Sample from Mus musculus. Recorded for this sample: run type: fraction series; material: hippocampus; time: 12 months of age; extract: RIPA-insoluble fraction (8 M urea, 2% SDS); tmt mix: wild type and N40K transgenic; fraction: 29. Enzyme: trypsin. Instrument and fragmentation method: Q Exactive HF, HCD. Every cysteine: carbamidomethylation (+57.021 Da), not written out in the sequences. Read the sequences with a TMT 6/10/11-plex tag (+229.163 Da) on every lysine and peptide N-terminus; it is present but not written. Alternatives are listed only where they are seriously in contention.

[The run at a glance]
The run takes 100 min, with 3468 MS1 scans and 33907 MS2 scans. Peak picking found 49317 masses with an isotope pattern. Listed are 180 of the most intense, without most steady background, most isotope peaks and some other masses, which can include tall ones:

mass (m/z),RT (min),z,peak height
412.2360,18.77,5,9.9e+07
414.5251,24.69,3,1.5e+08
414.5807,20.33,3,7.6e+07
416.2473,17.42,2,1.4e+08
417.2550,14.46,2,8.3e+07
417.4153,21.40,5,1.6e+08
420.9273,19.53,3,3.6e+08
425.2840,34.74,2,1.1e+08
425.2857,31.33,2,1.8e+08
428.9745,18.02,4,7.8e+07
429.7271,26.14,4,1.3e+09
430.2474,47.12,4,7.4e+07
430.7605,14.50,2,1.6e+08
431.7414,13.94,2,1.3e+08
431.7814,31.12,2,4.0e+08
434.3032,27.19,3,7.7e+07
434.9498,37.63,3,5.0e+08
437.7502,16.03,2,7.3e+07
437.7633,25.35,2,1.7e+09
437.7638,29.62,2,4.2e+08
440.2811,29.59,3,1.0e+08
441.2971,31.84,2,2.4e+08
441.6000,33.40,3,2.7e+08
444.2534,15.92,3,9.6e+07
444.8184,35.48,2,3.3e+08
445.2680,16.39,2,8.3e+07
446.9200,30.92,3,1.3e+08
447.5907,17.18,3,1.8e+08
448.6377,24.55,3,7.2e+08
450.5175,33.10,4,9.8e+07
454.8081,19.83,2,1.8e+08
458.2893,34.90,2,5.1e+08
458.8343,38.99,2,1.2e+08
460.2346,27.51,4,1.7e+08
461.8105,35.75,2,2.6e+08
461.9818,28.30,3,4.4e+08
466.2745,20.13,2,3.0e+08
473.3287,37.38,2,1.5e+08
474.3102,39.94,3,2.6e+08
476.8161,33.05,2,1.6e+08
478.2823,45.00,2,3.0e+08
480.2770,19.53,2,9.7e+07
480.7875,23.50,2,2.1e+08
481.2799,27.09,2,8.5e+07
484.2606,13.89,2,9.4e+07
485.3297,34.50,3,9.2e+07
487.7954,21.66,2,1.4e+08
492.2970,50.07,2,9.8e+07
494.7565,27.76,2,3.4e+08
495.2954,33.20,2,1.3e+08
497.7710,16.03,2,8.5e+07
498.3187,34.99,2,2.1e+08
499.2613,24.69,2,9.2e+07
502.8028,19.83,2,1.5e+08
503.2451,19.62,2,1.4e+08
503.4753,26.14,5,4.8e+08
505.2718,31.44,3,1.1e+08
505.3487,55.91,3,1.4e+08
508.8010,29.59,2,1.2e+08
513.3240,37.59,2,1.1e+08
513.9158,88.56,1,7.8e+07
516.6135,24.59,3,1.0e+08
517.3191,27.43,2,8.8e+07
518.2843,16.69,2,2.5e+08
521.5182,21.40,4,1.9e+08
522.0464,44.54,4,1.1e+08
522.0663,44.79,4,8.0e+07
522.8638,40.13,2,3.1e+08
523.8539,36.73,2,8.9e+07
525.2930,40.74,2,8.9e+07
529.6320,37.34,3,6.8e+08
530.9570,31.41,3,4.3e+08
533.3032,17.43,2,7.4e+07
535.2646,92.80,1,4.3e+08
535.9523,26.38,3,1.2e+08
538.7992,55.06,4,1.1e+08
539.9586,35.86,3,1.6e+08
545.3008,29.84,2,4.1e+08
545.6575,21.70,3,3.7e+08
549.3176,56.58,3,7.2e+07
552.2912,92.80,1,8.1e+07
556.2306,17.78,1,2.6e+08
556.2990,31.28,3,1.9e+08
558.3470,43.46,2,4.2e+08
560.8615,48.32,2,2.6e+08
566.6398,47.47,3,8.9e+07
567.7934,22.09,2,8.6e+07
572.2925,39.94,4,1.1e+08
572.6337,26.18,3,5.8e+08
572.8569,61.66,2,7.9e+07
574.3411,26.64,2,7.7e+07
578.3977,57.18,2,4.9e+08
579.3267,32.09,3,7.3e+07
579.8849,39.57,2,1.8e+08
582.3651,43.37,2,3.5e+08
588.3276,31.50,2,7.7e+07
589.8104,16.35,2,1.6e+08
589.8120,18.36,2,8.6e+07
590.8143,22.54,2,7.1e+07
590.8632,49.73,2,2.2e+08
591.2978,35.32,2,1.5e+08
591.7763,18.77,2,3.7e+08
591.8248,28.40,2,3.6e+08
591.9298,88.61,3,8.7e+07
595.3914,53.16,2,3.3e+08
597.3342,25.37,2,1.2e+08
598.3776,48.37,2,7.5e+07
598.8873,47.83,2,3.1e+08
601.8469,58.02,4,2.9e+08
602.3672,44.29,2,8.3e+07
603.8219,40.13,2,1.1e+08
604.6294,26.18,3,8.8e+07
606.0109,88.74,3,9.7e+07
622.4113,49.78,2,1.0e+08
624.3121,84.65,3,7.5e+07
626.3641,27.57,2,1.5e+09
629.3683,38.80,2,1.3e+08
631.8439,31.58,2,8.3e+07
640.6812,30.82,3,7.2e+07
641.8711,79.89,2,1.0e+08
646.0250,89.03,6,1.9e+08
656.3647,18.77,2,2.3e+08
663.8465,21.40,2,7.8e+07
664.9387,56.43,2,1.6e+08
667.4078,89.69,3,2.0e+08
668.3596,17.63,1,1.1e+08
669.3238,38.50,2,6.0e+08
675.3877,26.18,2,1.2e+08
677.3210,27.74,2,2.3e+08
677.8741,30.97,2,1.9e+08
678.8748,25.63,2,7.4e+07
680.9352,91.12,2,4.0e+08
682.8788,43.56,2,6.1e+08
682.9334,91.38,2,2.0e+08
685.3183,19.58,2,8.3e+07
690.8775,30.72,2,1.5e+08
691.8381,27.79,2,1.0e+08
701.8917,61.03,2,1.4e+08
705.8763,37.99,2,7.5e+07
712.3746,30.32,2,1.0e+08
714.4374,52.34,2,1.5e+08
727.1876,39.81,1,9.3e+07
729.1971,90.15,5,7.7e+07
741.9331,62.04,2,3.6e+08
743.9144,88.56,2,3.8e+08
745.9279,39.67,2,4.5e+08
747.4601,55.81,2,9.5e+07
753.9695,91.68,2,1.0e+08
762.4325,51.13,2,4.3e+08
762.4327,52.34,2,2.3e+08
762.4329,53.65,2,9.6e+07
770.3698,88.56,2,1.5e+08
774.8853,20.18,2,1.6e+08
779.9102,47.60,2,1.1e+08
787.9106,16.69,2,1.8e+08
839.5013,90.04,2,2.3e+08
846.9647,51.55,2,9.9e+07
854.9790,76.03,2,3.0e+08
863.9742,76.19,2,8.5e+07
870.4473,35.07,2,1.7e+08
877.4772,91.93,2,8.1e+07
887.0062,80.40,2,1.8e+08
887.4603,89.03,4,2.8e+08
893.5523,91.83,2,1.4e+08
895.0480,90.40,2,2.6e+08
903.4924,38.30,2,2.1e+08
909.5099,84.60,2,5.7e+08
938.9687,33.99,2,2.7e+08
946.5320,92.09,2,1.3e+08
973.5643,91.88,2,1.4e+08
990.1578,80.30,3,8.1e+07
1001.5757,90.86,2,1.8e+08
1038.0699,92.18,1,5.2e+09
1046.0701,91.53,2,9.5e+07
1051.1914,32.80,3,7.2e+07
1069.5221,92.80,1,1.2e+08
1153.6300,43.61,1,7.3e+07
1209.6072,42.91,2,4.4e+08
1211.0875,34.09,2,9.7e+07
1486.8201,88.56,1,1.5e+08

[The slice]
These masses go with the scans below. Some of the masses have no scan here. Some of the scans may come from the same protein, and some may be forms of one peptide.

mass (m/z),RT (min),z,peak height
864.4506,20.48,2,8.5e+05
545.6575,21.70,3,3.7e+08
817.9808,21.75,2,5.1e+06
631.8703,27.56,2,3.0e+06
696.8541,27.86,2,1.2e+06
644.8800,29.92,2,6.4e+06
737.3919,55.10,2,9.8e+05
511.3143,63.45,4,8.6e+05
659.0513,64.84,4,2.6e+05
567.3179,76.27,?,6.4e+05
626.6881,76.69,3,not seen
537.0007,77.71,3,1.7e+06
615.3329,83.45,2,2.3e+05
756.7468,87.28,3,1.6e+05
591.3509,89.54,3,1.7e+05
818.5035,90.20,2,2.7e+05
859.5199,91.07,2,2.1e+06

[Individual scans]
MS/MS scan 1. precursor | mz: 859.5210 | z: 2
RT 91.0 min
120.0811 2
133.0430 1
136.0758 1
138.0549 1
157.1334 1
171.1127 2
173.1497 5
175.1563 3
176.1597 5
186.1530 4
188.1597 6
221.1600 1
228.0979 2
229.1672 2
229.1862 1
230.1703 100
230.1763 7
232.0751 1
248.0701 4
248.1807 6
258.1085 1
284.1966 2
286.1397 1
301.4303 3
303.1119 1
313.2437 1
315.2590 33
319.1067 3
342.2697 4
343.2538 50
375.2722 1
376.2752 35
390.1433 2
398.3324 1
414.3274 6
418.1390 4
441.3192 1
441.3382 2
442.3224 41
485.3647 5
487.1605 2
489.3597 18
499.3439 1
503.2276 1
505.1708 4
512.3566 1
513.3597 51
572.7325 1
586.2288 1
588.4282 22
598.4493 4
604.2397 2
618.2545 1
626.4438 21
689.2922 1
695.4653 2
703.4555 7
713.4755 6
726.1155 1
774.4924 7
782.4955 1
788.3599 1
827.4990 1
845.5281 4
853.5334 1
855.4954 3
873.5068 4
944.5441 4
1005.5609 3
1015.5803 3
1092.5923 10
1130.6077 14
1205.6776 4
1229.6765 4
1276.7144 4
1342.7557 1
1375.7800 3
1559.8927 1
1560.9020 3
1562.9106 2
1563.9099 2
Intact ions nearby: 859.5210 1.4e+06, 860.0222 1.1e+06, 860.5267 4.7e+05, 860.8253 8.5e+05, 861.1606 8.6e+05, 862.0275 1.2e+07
Leading candidate: IVAISCAADVLK
Posterior probability: 99%
From: Proteasome adapter and scaffold protein ECM29 (Ecpas, Q6PDI5)
Annotation: 230.1703 [whole tag], 513.3597 [b3], 343.2538 [b1], 442.3224 [b2], 376.2752 [y1], 315.2590 [a1], 588.4282 [y3], 626.4438 [b4], 489.3597 [y2], 1130.6077 [b9], 1092.5923 [y8], 774.4924 [y5], 703.4555 [y4], 713.4755 [b5], 414.3274 [a2], 485.3647 [a3], 845.5281 [y6], 598.4493 [a4], 1205.6776 [y9], 944.5441 [b7], 873.5068 [b6], 1276.7144 [y10], 1229.6765 [b10], 248.0701 [int SC], 418.1390 [int CAAD], 1005.5609 [y7], 1375.7800 [y11], 319.1067 [int SCA], 855.4954 [b6-H2O], 1015.5803 [b8], 390.1433 [int SCAA], 695.4653 [b5-H2O], 284.1966 [int VAI], 171.1127 [int VA], 133.0430 [imm. C(cam)], 303.1119 [int CAA], 232.0751 [int CA], 1342.7557 [b11], 258.1085 [int AAD], 286.1397 [int ADV]

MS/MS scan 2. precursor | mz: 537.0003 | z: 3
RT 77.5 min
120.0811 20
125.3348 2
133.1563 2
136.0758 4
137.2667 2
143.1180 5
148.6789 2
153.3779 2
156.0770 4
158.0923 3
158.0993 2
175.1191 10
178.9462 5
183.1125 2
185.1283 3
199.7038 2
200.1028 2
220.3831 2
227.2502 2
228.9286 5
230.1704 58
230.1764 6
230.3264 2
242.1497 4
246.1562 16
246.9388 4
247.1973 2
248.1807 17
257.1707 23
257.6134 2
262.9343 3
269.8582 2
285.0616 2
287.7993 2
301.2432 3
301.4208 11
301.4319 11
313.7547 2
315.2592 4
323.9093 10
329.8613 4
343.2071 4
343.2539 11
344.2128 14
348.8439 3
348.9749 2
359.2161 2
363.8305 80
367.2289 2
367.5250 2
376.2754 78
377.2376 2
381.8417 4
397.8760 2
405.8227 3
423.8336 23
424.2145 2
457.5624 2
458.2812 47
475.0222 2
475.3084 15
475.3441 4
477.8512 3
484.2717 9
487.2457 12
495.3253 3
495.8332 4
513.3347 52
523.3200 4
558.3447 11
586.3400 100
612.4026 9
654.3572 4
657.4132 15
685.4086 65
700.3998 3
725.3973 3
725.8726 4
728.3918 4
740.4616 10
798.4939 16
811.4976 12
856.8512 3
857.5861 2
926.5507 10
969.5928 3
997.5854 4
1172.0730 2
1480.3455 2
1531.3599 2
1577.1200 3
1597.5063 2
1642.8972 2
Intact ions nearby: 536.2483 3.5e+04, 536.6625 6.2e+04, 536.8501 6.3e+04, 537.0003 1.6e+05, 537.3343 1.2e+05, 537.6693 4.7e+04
Leading candidate: LDQVIAGAVHK
Posterior probability: 99%
From: Modulator of apoptosis 1 (Moap1, Q9ERH6)
Annotation: 586.3400 [b3], 376.2754 [y1], 685.4086 [b4], 230.1704 [whole tag], 513.3347 [y2], 458.2812 [b2], 257.1707 [y2++], 798.4939 [b5], 657.4132 [a4], 811.4976 [y6], 343.2539 [b1], 558.3447 [a3], 740.4616 [y5], 926.5507 [b7], 612.4026 [y3], 242.1497 [int IAG], 997.5854 [b8], 315.2592 [a1], 185.1283 [int IA], 495.3253 [y2-H2O], 969.5928 [a8], 200.1028 [int AGA]

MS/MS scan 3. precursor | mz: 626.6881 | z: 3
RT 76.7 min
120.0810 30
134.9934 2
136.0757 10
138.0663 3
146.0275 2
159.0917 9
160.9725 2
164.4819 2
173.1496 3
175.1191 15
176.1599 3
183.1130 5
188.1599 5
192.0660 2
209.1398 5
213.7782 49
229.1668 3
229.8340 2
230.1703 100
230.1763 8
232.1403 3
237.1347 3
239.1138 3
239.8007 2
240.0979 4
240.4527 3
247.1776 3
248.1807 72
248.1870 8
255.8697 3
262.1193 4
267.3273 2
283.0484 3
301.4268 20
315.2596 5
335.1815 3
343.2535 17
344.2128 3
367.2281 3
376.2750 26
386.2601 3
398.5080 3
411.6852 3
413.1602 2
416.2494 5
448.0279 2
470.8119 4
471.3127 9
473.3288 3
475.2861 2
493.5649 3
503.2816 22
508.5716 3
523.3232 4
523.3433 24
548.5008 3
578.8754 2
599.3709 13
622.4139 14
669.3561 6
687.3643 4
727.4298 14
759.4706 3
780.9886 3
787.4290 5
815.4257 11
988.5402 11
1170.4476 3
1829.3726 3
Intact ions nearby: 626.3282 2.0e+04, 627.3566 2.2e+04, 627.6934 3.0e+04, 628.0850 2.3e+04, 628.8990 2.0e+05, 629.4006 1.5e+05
Leading candidate: LQQQFNMHVFK
Posterior probability: 99%
From: Unconventional myosin-Va (Myo5a, Q99104)
Annotation: 230.1703 [whole tag], 120.0810 [imm. F], 376.2750 [y1], 523.3433 [y2], 343.2535 [b1], 622.4139 [y3], 727.4298 [b4], 599.3709 [b3], 988.5402 [b6], 471.3127 [b2], 669.3561 [b9-H2O++], 315.2596 [a1], 759.4706 [y4]

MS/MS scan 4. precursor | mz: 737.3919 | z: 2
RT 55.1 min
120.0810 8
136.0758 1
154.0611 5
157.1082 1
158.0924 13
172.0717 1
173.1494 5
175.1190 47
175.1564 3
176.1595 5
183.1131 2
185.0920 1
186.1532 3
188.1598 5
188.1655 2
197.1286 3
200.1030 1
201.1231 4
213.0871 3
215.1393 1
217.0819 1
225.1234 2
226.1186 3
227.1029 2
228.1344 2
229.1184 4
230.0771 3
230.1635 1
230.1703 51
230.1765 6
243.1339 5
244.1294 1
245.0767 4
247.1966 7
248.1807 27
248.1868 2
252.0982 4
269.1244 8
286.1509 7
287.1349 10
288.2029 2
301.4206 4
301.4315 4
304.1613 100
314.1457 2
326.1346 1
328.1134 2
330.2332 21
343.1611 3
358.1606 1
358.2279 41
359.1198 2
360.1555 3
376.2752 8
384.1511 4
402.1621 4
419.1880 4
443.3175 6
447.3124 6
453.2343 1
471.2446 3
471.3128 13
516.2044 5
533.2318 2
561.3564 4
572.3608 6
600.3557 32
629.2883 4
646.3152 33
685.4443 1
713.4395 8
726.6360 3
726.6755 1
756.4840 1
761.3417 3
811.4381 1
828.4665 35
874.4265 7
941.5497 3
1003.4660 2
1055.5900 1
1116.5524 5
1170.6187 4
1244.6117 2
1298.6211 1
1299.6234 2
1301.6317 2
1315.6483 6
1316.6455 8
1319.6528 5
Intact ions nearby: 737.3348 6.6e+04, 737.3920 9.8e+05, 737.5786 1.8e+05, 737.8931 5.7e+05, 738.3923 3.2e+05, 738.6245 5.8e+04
Leading candidate: QLELDLNDER
Posterior probability: 99%
From: Unconventional myosin-Va (Myo5a, Q99104)
Annotation: 304.1613 [y2], 230.1703 [whole tag], 175.1190 [y1], 358.2279 [b1], 828.4665 [b5], 646.3152 [y5], 600.3557 [b3], 330.2332 [a1], 471.3128 [b2], 158.0924 [y1-NH3], 287.1349 [y2-NH3], 713.4395 [b4], 286.1509 [y2-H2O], 874.4265 [y7], 443.3175 [a2], 572.3608 [a3], 1116.5524 [y9], 516.2044 [y4-NH3], 243.1339 [int LE], 229.1184 [int LD], 201.1231 [int LD-CO], 402.1621 [y3-NH3], 419.1880 [y3], 1170.6187 [b8], 629.2883 [y5-NH3], 245.0767 [int DE], 343.1611 [int DLN], 761.3417 [y6], 230.0771 [int ND], 941.5497 [b6], 471.2446 [int LELD], 359.1198 [int NDE], 1003.4660 [y8], 228.1344 [int LN], 225.1234 [int LE-H2O], 533.2318 [y4], 157.1082 [y1-H2O], 811.4381 [b5-NH3], 685.4443 [a4], 1055.5900 [b7], 358.1606 [int ELD], 215.1393 [int LE-CO], 217.0819 [int DE-CO]

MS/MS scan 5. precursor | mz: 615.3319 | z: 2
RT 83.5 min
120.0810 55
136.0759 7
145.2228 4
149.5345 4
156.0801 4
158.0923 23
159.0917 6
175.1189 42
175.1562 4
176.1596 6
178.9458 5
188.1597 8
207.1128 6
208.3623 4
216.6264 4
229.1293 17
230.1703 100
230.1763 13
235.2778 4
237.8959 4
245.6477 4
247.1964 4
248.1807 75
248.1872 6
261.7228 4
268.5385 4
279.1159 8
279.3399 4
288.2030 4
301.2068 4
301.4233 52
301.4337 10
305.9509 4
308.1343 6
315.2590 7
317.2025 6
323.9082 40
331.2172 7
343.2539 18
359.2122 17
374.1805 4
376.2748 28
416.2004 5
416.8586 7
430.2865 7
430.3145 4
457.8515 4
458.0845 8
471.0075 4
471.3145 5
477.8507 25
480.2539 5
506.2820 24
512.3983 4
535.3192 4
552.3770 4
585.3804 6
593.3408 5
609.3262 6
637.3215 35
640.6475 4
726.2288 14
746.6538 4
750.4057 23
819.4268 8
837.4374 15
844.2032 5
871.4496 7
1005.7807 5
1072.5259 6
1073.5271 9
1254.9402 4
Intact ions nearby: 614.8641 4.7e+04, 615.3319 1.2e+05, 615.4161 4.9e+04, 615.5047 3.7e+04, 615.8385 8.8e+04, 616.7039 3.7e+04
Leading candidate: EFMLSFAR
Posterior probability: 99%
From: SWI/SNF-related matrix-associated actin-dependent regulator of chromatin subfamily D member 1 (Smarcd1, Q61466)
Annotation: 230.1703 [whole tag], 120.0810 [imm. F], 175.1189 [y1], 637.3215 [b3], 506.2820 [b2], 158.0923 [y1-NH3], 750.4057 [b4], 359.2122 [b1], 229.1293 [y2-NH3], 837.4374 [b5], 819.4268 [b5-H2O], 331.2172 [a1], 871.4496 [y7], 609.3262 [a3], 480.2539 [y4], 593.3408 [y5]

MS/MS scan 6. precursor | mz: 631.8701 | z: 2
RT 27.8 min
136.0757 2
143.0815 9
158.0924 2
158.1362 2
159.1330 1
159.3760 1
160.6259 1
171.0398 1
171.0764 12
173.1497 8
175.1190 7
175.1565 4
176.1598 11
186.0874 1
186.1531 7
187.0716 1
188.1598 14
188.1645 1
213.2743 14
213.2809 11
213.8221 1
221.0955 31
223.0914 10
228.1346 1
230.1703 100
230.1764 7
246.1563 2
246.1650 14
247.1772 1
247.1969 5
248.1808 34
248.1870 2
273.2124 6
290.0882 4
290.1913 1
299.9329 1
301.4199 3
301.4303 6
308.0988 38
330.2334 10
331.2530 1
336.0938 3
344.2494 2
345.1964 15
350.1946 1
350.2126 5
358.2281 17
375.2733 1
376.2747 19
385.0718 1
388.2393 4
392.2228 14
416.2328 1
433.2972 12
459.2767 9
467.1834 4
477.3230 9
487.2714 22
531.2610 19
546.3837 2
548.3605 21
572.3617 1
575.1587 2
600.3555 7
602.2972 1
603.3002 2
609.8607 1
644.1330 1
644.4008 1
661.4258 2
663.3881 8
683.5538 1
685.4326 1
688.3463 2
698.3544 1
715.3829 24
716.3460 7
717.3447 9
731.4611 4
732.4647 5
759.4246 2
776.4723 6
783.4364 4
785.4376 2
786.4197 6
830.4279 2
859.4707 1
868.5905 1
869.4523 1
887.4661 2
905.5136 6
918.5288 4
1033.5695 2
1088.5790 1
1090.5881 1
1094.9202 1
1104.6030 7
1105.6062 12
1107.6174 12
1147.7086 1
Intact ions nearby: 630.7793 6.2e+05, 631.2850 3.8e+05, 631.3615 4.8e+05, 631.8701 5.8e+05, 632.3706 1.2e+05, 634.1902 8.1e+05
Leading candidate: QELDATK
Posterior probability: 99%
From: ERC protein 2 (Erc2, Q6PH08)
Annotation: 230.1703 [whole tag], 715.3829 [b4], 487.2714 [b2], 548.3605 [y3], 376.2747 [y1], 358.2281 [b1], 330.2334 [a1], 459.2767 [a2], 477.3230 [y2], 663.3881 [y4], 600.3555 [b3], 786.4197 [b5], 905.5136 [y6], 776.4723 [y5], 887.4661 [b6], 572.3617 [a3], 859.4707 [a6], 698.3544 [b4-NH3], 869.4523 [b6-H2O]

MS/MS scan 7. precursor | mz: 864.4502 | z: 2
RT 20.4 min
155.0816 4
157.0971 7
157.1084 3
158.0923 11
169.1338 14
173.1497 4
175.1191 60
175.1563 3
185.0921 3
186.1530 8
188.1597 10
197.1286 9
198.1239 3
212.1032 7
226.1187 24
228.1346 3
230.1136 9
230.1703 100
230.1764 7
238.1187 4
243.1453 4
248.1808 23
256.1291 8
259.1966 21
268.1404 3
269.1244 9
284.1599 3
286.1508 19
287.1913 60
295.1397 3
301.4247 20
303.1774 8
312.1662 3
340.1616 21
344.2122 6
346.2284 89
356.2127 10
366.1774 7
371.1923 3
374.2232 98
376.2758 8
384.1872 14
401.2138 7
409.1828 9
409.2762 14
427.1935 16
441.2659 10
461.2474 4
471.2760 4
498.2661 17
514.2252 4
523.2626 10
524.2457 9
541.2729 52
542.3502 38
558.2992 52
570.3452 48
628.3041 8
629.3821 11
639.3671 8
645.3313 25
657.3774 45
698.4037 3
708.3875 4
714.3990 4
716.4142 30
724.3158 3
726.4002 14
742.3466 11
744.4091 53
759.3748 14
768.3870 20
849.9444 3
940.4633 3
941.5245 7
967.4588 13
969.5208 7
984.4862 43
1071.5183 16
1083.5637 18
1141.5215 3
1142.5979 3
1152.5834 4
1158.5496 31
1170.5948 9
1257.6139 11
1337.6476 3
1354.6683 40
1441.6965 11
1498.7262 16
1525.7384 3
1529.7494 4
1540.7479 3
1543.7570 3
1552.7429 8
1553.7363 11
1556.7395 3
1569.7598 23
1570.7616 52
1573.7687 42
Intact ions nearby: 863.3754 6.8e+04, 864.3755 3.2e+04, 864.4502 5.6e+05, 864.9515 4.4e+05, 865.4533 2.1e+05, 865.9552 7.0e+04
Leading candidate: GSPVSSPQNSPGTQR
Posterior probability: 99%
From: E3 ubiquitin-protein ligase HECW2 (Hecw2, Q6I6G8)
Annotation: 230.1703 [whole tag], 374.2232 [b2], 346.2284 [a2], 175.1191 [y1], 287.1913 [b1], 744.4091 [b6], 558.2992 [y5], 541.2729 [y5-NH3], 570.3452 [b4], 657.3774 [b5], 984.4862 [y9], 1354.6683 [y13], 542.3502 [a4], 1158.5496 [y11], 716.4142 [a6], 645.3313 [y6], 226.1187 [int PQ], 340.1616 [int PQN], 259.1966 [a1], 286.1508 [y2-NH3], 1083.5637 [b9], 1071.5183 [y10], 427.1935 [int SPQN], 726.4002 [b6-H2O], 169.1338 [int PV-CO], 759.3748 [y7], 384.1872 [int PGTQ], 967.4588 [y9-NH3], 158.0923 [y1-NH3], 1441.6965 [y14], 1257.6139 [y12], 629.3821 [a5], 742.3466 [y7-NH3], 356.2127 [b2-H2O], 524.2457 [int PQNSP], 1170.5948 [b10], 230.1136 [int TQ], 197.1286 [int PV], 639.3671 [b5-H2O], 256.1291 [int PGT], 628.3041 [y6-NH3], 303.1774 [y2], 157.0971 [int SP-CO], 969.5208 [b8], 941.5245 [a8], 212.1032 [int TQ-H2O], 1152.5834 [b10-H2O], 238.1187 [int PGT-H2O], 461.2474 [y4], 155.0816 [int PG], 471.2760 [b3], 1337.6476 [y13-NH3], 371.1923 [int SPVS], 284.1599 [int SPV], 185.0921 [int SP], 157.1084 [y1-H2O], 1142.5979 [a10], 198.1239 [int PQ-CO], 1141.5215 [y11-NH3]

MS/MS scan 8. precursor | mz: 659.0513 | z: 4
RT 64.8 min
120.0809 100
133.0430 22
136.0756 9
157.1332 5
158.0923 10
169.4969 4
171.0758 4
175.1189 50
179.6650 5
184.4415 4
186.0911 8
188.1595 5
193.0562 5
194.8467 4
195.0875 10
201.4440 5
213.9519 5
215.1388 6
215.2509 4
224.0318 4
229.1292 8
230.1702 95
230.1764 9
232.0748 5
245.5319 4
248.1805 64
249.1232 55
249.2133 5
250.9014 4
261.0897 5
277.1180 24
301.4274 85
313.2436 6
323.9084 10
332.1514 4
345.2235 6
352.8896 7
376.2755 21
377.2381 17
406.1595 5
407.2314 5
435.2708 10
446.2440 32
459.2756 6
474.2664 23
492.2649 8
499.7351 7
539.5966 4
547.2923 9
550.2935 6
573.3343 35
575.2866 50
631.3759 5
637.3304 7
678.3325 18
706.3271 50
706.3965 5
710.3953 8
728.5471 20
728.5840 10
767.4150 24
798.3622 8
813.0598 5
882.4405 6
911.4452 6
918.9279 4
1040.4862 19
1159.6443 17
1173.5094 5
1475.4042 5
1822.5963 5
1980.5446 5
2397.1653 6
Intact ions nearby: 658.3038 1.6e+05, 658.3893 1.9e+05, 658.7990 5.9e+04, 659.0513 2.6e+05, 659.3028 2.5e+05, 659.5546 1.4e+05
Leading candidate: TDEMHTALMEACMDGHVEVAR isolated at M+1
Posterior probability: 99%
From: Ankyrin repeat domain-containing protein 17 (Ankrd17, Q99NH0)
Annotation: 230.1702 [whole tag], 175.1189 [y1], 575.2866 [b3], 706.3271 [b4], 573.3343 [y5], 446.2440 [b2], 767.4150 [y7], 474.2664 [y4], 133.0430 [imm. C(cam)], 678.3325 [a4], 158.0923 [y1-NH3], 547.2923 [a3], 229.1292 [y2-NH3], 710.3953 [y6], 882.4405 [y8], 345.2235 [y3], 1173.5094 [y10]

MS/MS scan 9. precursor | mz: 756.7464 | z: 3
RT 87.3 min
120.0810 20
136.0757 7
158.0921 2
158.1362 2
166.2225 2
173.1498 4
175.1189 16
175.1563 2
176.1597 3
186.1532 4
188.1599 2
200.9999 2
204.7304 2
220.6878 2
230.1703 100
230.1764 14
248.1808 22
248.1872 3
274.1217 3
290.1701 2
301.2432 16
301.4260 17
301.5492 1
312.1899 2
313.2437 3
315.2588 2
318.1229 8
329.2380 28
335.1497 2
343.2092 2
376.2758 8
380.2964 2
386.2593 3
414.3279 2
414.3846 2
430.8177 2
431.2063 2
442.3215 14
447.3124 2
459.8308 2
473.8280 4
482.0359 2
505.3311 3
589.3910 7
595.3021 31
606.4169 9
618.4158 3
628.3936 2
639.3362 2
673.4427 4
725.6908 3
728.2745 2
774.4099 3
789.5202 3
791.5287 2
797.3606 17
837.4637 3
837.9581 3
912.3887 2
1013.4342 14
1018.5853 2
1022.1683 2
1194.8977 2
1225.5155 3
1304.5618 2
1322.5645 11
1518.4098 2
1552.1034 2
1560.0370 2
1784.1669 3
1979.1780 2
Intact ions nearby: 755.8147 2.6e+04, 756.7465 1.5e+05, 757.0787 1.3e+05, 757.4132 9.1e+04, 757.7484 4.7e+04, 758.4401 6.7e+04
Leading candidate: VIFKPPDTDSDFLCR
Posterior probability: 99%
From: Modulator of apoptosis 1 (Moap1, Q9ERH6)
Annotation: 230.1703 [whole tag], 595.3021 [y4], 329.2380 [b1], 120.0810 [imm. F], 797.3606 [y6], 301.2432 [a1], 175.1189 [y1], 1013.4342 [y8], 442.3215 [b2], 1322.5645 [y11], 318.1229 [y2-NH3], 589.3910 [b3], 473.8280 [b4++], 1225.5155 [y10], 837.9581 [b11++ isotope], 618.4158 [int IFK], 274.1217 [int LC], 505.3311 [int FK], 837.4637 [b11++], 158.0921 [y1-NH3], 628.3936 [b7++], 912.3887 [y7], 1304.5618 [y11-H2O], 335.1497 [y2], 431.2063 [y3-NH3], 414.3279 [a2]

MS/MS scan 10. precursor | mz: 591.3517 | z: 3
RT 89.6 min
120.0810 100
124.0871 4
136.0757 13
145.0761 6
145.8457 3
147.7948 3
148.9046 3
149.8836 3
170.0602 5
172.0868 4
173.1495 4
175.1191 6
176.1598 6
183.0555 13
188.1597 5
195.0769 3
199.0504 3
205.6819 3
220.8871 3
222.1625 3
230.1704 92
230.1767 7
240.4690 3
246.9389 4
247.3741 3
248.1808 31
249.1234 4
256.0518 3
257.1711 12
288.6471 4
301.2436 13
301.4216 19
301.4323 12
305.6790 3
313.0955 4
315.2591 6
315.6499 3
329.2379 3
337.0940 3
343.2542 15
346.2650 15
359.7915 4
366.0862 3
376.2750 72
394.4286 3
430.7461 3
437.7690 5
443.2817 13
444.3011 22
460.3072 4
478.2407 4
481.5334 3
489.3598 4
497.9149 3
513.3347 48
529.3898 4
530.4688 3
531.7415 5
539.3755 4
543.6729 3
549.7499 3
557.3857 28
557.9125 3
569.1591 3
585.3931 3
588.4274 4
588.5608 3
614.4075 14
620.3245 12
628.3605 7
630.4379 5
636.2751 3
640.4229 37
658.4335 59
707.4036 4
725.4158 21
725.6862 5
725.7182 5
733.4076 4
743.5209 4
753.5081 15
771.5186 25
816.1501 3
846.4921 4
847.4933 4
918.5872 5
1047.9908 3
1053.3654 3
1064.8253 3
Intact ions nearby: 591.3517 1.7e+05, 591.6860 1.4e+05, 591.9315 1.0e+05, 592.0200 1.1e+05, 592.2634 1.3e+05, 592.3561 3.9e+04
Leading candidate: ITLTLFEPDHK
Posterior probability: 99%
From: Ubinuclein-1 (Ubn1, Q4G0F8)
Annotation: 120.0810 [imm. F], 230.1704 [whole tag], 376.2750 [y1], 658.4335 [b4], 513.3347 [y2], 640.4229 [b4-H2O], 557.3857 [b3], 771.5186 [b5], 444.3011 [b2], 725.4158 [y4], 753.5081 [b5-H2O], 343.2542 [b1], 257.1711 [y2++], 628.3605 [y3], 315.2591 [a1], 918.5872 [b6], 630.4379 [a4], 743.5209 [a5], 707.4036 [y4-H2O], 539.3755 [b3-H2O], 529.3898 [a3], 305.6790 [y3-H2O++]
Likely also present: EGGFLLVHTVLK, charge 3, m/z 591.03; its peaks: 489.3598 [y2], 588.4274 [y3], 620.3245 [b4], 733.4076 [b5], 846.4921 [b6]

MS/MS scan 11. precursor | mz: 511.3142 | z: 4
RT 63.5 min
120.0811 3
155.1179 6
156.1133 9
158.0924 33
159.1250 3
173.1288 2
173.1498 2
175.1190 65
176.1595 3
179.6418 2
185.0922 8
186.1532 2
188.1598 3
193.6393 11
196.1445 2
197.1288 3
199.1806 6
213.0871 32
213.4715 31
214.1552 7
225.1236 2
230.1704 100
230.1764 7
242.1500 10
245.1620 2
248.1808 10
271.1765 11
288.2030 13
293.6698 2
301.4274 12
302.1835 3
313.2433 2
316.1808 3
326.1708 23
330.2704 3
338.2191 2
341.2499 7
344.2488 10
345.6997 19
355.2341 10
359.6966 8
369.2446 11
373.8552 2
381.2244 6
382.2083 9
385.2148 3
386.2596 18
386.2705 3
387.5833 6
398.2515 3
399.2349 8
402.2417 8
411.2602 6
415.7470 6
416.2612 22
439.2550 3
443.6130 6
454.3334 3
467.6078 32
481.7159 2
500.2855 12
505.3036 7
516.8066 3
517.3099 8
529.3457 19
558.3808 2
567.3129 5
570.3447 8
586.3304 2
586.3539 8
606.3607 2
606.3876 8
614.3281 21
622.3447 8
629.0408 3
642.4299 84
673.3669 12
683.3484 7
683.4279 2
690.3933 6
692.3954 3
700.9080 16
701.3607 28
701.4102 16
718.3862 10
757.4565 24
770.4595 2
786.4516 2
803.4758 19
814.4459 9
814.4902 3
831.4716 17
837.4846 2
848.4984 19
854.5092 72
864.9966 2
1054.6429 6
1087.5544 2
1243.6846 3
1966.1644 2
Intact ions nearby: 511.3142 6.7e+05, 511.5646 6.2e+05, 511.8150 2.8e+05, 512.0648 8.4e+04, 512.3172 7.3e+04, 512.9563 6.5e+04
Leading candidate: RMNSIKPDLIQLR
Posterior probability: 99%
From: Phosphatidylinositol 3-kinase regulatory subunit alpha (Pik3r1, P26450)
Annotation: 230.1704 [whole tag], 642.4299 [y5], 854.5092 [y7], 175.1190 [y1], 158.0924 [y1-NH3], 467.6078 [b8+++], 213.0871 [int PD], 701.3607 [b4-NH3], 757.4565 [y6], 326.1708 [int PDL], 416.2612 [y3], 614.3281 [b3-NH3], 529.3457 [y4], 803.4758 [a5], 831.4716 [b5], 701.4102 [b8++ isotope], 700.9080 [b8++], 288.2030 [y2], 500.2855 [b2-NH3], 193.6393 [b1++], 271.1765 [y2-NH3], 242.1500 [int IQ], 355.2341 [int LIQ], 718.3862 [b4], 814.4459 [b5-NH3], 399.2349 [y3-NH3], 606.3876 [y8++], 517.3099 [b2], 586.3539 [b6-NH3++], 570.3447 [int KPD], 185.0922 [int PD-CO], 359.6966 [b4++], 505.3036 [b9+++], 214.1552 [int IQ-CO], 690.3933 [a4], 567.3129 [int PDLIQ], 439.2550 [int PDLI], 692.3954 [b8-NH3++], 398.2515 [y3-H2O], 386.2705 [b1], 316.1808 [b3++], 837.4846 [y7-NH3], 683.4279 [int IKPD], 558.3808 [int SIK]

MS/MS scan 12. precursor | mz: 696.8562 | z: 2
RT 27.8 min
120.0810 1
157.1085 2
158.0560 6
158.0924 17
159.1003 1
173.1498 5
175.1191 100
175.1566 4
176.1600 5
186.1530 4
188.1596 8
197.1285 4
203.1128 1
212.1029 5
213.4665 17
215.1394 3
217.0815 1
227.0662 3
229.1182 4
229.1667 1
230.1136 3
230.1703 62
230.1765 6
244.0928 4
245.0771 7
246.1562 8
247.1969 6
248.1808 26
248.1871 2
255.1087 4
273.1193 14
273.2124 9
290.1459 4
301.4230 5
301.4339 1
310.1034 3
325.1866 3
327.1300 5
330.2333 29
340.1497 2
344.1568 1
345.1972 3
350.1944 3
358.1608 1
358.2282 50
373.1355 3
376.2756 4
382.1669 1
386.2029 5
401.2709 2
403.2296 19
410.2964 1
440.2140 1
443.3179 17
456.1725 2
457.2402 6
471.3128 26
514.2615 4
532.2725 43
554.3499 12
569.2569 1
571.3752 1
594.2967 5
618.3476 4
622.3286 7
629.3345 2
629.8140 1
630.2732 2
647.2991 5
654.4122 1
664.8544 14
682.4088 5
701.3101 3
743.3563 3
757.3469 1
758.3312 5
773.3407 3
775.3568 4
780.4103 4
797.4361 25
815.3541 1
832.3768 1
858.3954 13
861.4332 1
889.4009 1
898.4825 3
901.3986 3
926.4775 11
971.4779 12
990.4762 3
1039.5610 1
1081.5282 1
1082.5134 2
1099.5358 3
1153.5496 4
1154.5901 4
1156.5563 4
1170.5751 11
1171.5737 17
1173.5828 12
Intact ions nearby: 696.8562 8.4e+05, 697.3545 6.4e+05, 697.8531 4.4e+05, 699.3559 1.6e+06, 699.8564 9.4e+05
Leading candidate: QLM[Oxidation]QDELDR
Posterior probability: 99%
From: Unconventional myosin-Va (Myo5a, Q99104)
Annotation: 175.1191 [y1], 230.1703 [whole tag], 358.2282 [b1], 532.2725 [y4], 330.2333 [a1], 471.3128 [b2], 797.4361 [b5-CH4SO], 403.2296 [y3], 158.0924 [y1-NH3], 443.3179 [a2], 664.8544 [prec-CH4SO++], 273.1193 [y2-NH3], 858.3954 [y7-CH4SO], 971.4779 [y8-CH4SO], 554.3499 [b3-CH4SO], 926.4775 [b6-CH4SO], 245.0771 [int DE], 647.2991 [y5], 682.4088 [b4-CH4SO], 386.2029 [y3-NH3], 758.3312 [y6-NH3], 775.3568 [y6], 244.0928 [int QD], 290.1459 [y2], 229.1182 [int LD], 1154.5901 [b8-CH4SO], 514.2615 [y4-H2O], 618.3476 [b3], 990.4762 [b6], 373.1355 [int QDE], 227.0662 [int DE-H2O], 157.1085 [y1-H2O], 630.2732 [y5-NH3], 340.1497 [int DEL-H2O], 358.1608 [int DEL], 861.4332 [b5], 217.0815 [int DE-CO], 1039.5610 [b7-CH4SO], 757.3469 [y6-H2O]

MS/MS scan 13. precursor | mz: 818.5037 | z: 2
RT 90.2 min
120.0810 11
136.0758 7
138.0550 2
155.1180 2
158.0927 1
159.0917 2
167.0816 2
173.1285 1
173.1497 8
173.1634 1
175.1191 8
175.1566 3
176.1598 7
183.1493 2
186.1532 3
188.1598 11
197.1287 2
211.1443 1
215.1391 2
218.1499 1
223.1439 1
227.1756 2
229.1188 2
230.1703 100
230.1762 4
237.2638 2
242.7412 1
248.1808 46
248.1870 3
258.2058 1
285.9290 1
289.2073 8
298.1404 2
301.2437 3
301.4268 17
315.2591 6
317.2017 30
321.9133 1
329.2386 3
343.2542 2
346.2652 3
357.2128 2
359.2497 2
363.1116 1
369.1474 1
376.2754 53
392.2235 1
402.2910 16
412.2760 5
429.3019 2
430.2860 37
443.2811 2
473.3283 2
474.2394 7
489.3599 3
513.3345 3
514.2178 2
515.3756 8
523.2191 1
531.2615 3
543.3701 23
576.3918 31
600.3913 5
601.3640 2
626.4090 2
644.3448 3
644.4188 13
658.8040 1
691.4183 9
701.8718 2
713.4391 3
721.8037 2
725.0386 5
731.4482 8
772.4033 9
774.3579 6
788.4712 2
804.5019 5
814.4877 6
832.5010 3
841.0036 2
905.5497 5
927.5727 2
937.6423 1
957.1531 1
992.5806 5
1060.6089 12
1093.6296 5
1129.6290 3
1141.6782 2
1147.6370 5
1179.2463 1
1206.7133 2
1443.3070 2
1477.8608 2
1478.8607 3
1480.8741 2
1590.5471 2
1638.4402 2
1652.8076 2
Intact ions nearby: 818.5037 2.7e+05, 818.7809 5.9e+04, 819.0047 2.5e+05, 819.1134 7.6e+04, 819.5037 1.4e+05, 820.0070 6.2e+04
Leading candidate: SLLTSTIN[Deamidated]SIK
Posterior probability: 99%
From: Unconventional myosin-Va (Myo5a, Q99104)
Annotation: 230.1703 [whole tag], 376.2754 [y1], 430.2860 [b2], 576.3918 [y3], 317.2017 [b1], 543.3701 [b3], 402.2910 [a2], 644.4188 [b4], 1060.6089 [b8], 691.4183 [y4], 515.3756 [a3], 731.4482 [b5], 289.2073 [a1], 814.4877 [b6-H2O], 804.5019 [y5], 992.5806 [y7], 1093.6296 [y8], 905.5497 [y6], 1147.6370 [b9], 412.2760 [b2-H2O], 489.3599 [y2], 713.4391 [b5-H2O], 1129.6290 [b9-H2O], 832.5010 [b6], 927.5727 [b7-H2O], 197.1287 [int LT-H2O], 626.4090 [b4-H2O], 229.1188 [int IN[Deamidated]], 1206.7133 [y9], 215.1391 [int LT], 227.1756 [int LL], 359.2497 [y1-NH3]

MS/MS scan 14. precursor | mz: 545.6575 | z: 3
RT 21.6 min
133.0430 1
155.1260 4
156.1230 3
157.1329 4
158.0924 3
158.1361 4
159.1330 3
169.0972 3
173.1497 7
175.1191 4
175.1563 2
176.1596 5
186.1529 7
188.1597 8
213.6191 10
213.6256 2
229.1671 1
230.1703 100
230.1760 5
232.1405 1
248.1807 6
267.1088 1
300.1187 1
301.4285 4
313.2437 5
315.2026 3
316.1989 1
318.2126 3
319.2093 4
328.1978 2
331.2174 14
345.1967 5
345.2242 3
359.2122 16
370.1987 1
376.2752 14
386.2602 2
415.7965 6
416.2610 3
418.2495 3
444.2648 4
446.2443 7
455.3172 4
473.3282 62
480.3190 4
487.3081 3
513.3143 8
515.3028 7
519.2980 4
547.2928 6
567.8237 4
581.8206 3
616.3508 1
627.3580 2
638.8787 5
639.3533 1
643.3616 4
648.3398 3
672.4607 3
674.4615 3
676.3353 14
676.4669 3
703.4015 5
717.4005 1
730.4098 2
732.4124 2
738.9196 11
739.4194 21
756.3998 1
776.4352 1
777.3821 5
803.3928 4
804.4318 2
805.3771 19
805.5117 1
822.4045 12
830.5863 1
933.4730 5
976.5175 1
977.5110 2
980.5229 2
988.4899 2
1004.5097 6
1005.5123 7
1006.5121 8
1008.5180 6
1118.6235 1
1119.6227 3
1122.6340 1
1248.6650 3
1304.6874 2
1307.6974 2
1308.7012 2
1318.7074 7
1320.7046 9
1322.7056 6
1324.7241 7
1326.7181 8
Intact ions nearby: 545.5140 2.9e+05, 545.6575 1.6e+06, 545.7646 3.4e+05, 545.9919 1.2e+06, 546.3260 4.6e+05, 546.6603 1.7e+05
Leading candidate: ESTEEKPK
Posterior probability: 99%
From: Brain acid soluble protein 1 (Basp1, Q91XV3)
Annotation: 230.1703 [whole tag], 473.3282 [y2], 805.3771 [b5], 359.2122 [b1], 376.2752 [y1], 331.2174 [a1], 676.3353 [b4], 446.2443 [b2], 547.2928 [b3], 415.7965 [y3++], 638.8787 [y7++], 777.3821 [a5], 480.3190 [y4++], 455.3172 [y2-H2O], 519.2980 [a3], 581.8206 [b6++], 648.3398 [a4], 418.2495 [a2], 830.5863 [y3], 616.3508 [int EEK], 717.4005 [int TEEK]

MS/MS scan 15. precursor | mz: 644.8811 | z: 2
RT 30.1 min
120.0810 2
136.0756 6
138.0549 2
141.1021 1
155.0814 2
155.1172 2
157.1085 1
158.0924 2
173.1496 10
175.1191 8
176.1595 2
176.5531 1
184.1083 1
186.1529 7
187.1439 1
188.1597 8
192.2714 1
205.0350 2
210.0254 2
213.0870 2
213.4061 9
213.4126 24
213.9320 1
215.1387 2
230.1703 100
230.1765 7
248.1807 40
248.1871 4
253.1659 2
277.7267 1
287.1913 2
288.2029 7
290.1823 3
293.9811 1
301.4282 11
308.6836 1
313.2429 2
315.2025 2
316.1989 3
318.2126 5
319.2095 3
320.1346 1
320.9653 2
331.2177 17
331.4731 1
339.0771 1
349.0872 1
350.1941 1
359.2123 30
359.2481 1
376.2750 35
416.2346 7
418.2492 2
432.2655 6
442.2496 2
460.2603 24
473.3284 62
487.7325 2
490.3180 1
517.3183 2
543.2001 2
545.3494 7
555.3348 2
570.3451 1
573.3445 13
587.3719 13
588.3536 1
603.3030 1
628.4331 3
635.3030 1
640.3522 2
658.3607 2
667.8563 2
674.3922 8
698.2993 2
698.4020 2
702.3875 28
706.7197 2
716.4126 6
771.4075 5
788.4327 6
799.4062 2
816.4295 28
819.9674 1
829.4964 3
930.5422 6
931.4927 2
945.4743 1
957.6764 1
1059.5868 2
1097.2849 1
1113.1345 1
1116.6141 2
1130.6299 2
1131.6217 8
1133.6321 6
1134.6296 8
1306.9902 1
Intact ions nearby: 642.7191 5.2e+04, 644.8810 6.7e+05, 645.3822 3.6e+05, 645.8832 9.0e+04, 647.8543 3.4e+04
Leading candidate: ETLENPK
Posterior probability: 99%
From: Cadherin-13 (Cdh13, Q9WTR5)
Annotation: 230.1703 [whole tag], 473.3284 [y2], 376.2750 [y1], 359.2123 [b1], 702.3875 [b4], 816.4295 [b5], 460.2603 [b2], 331.2177 [a1], 587.3719 [y3], 573.3445 [b3], 674.3922 [a4], 545.3494 [a3], 788.4327 [a5], 930.5422 [y6], 432.2655 [a2], 716.4126 [y4], 829.4964 [y5], 555.3348 [b3-H2O], 442.2496 [b2-H2O], 215.1387 [int TL], 698.4020 [y4-H2O], 799.4062 [b5-NH3], 350.1941 [y4-NH3++], 570.3451 [y3-NH3], 187.1439 [int TL-CO], 359.2481 [y1-NH3]

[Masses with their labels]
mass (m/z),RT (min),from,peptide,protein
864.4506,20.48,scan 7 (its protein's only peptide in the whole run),GSPVSSPQNSPGTQR,Hecw2 (rests on one peptide)
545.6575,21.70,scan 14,ESTEEKPK,Basp1
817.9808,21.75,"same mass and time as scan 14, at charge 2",ESTEEKPK,Basp1
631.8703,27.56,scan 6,QELDATK,Erc2
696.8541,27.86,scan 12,QLM[Oxidation]QDELDR,Myo5a
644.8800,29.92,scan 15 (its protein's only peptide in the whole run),ETLENPK,Cdh13 (rests on one peptide)
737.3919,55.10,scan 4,QLELDLNDER,Myo5a
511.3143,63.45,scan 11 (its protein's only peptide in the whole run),RMNSIKPDLIQLR,Pik3r1 (rests on one peptide)
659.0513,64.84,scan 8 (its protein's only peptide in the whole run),TDEMHTALMEACMDGHVEVAR isolated at M+1,Ankrd17 (rests on one peptide)
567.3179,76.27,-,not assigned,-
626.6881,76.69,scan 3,LQQQFNMHVFK,Myo5a
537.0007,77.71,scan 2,LDQVIAGAVHK,Moap1
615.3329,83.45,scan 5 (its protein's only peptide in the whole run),EFMLSFAR,Smarcd1 (rests on one peptide)
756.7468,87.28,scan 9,VIFKPPDTDSDFLCR,Moap1
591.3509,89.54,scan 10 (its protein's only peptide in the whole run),ITLTLFEPDHK,Ubn1 (rests on one peptide)
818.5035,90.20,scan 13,SLLTSTIN[Deamidated]SIK,Myo5a
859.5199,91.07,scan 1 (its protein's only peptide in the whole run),IVAISCAADVLK,Ecpas (rests on one peptide)

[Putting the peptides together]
- Scans 2 and 9: 2 peptides of Modulator of apoptosis 1 (Moap1, Q9ERH6). These scans cover residues 91-105 and 297-307 of its 352 residues.
- Scans 3, 4, 12 and 13: 4 peptides of Unconventional myosin-Va (Myo5a, Q99104). These scans cover residues 461-471, 1066-1075, 1170-1178 and 1529-1539 of its 1853 residues.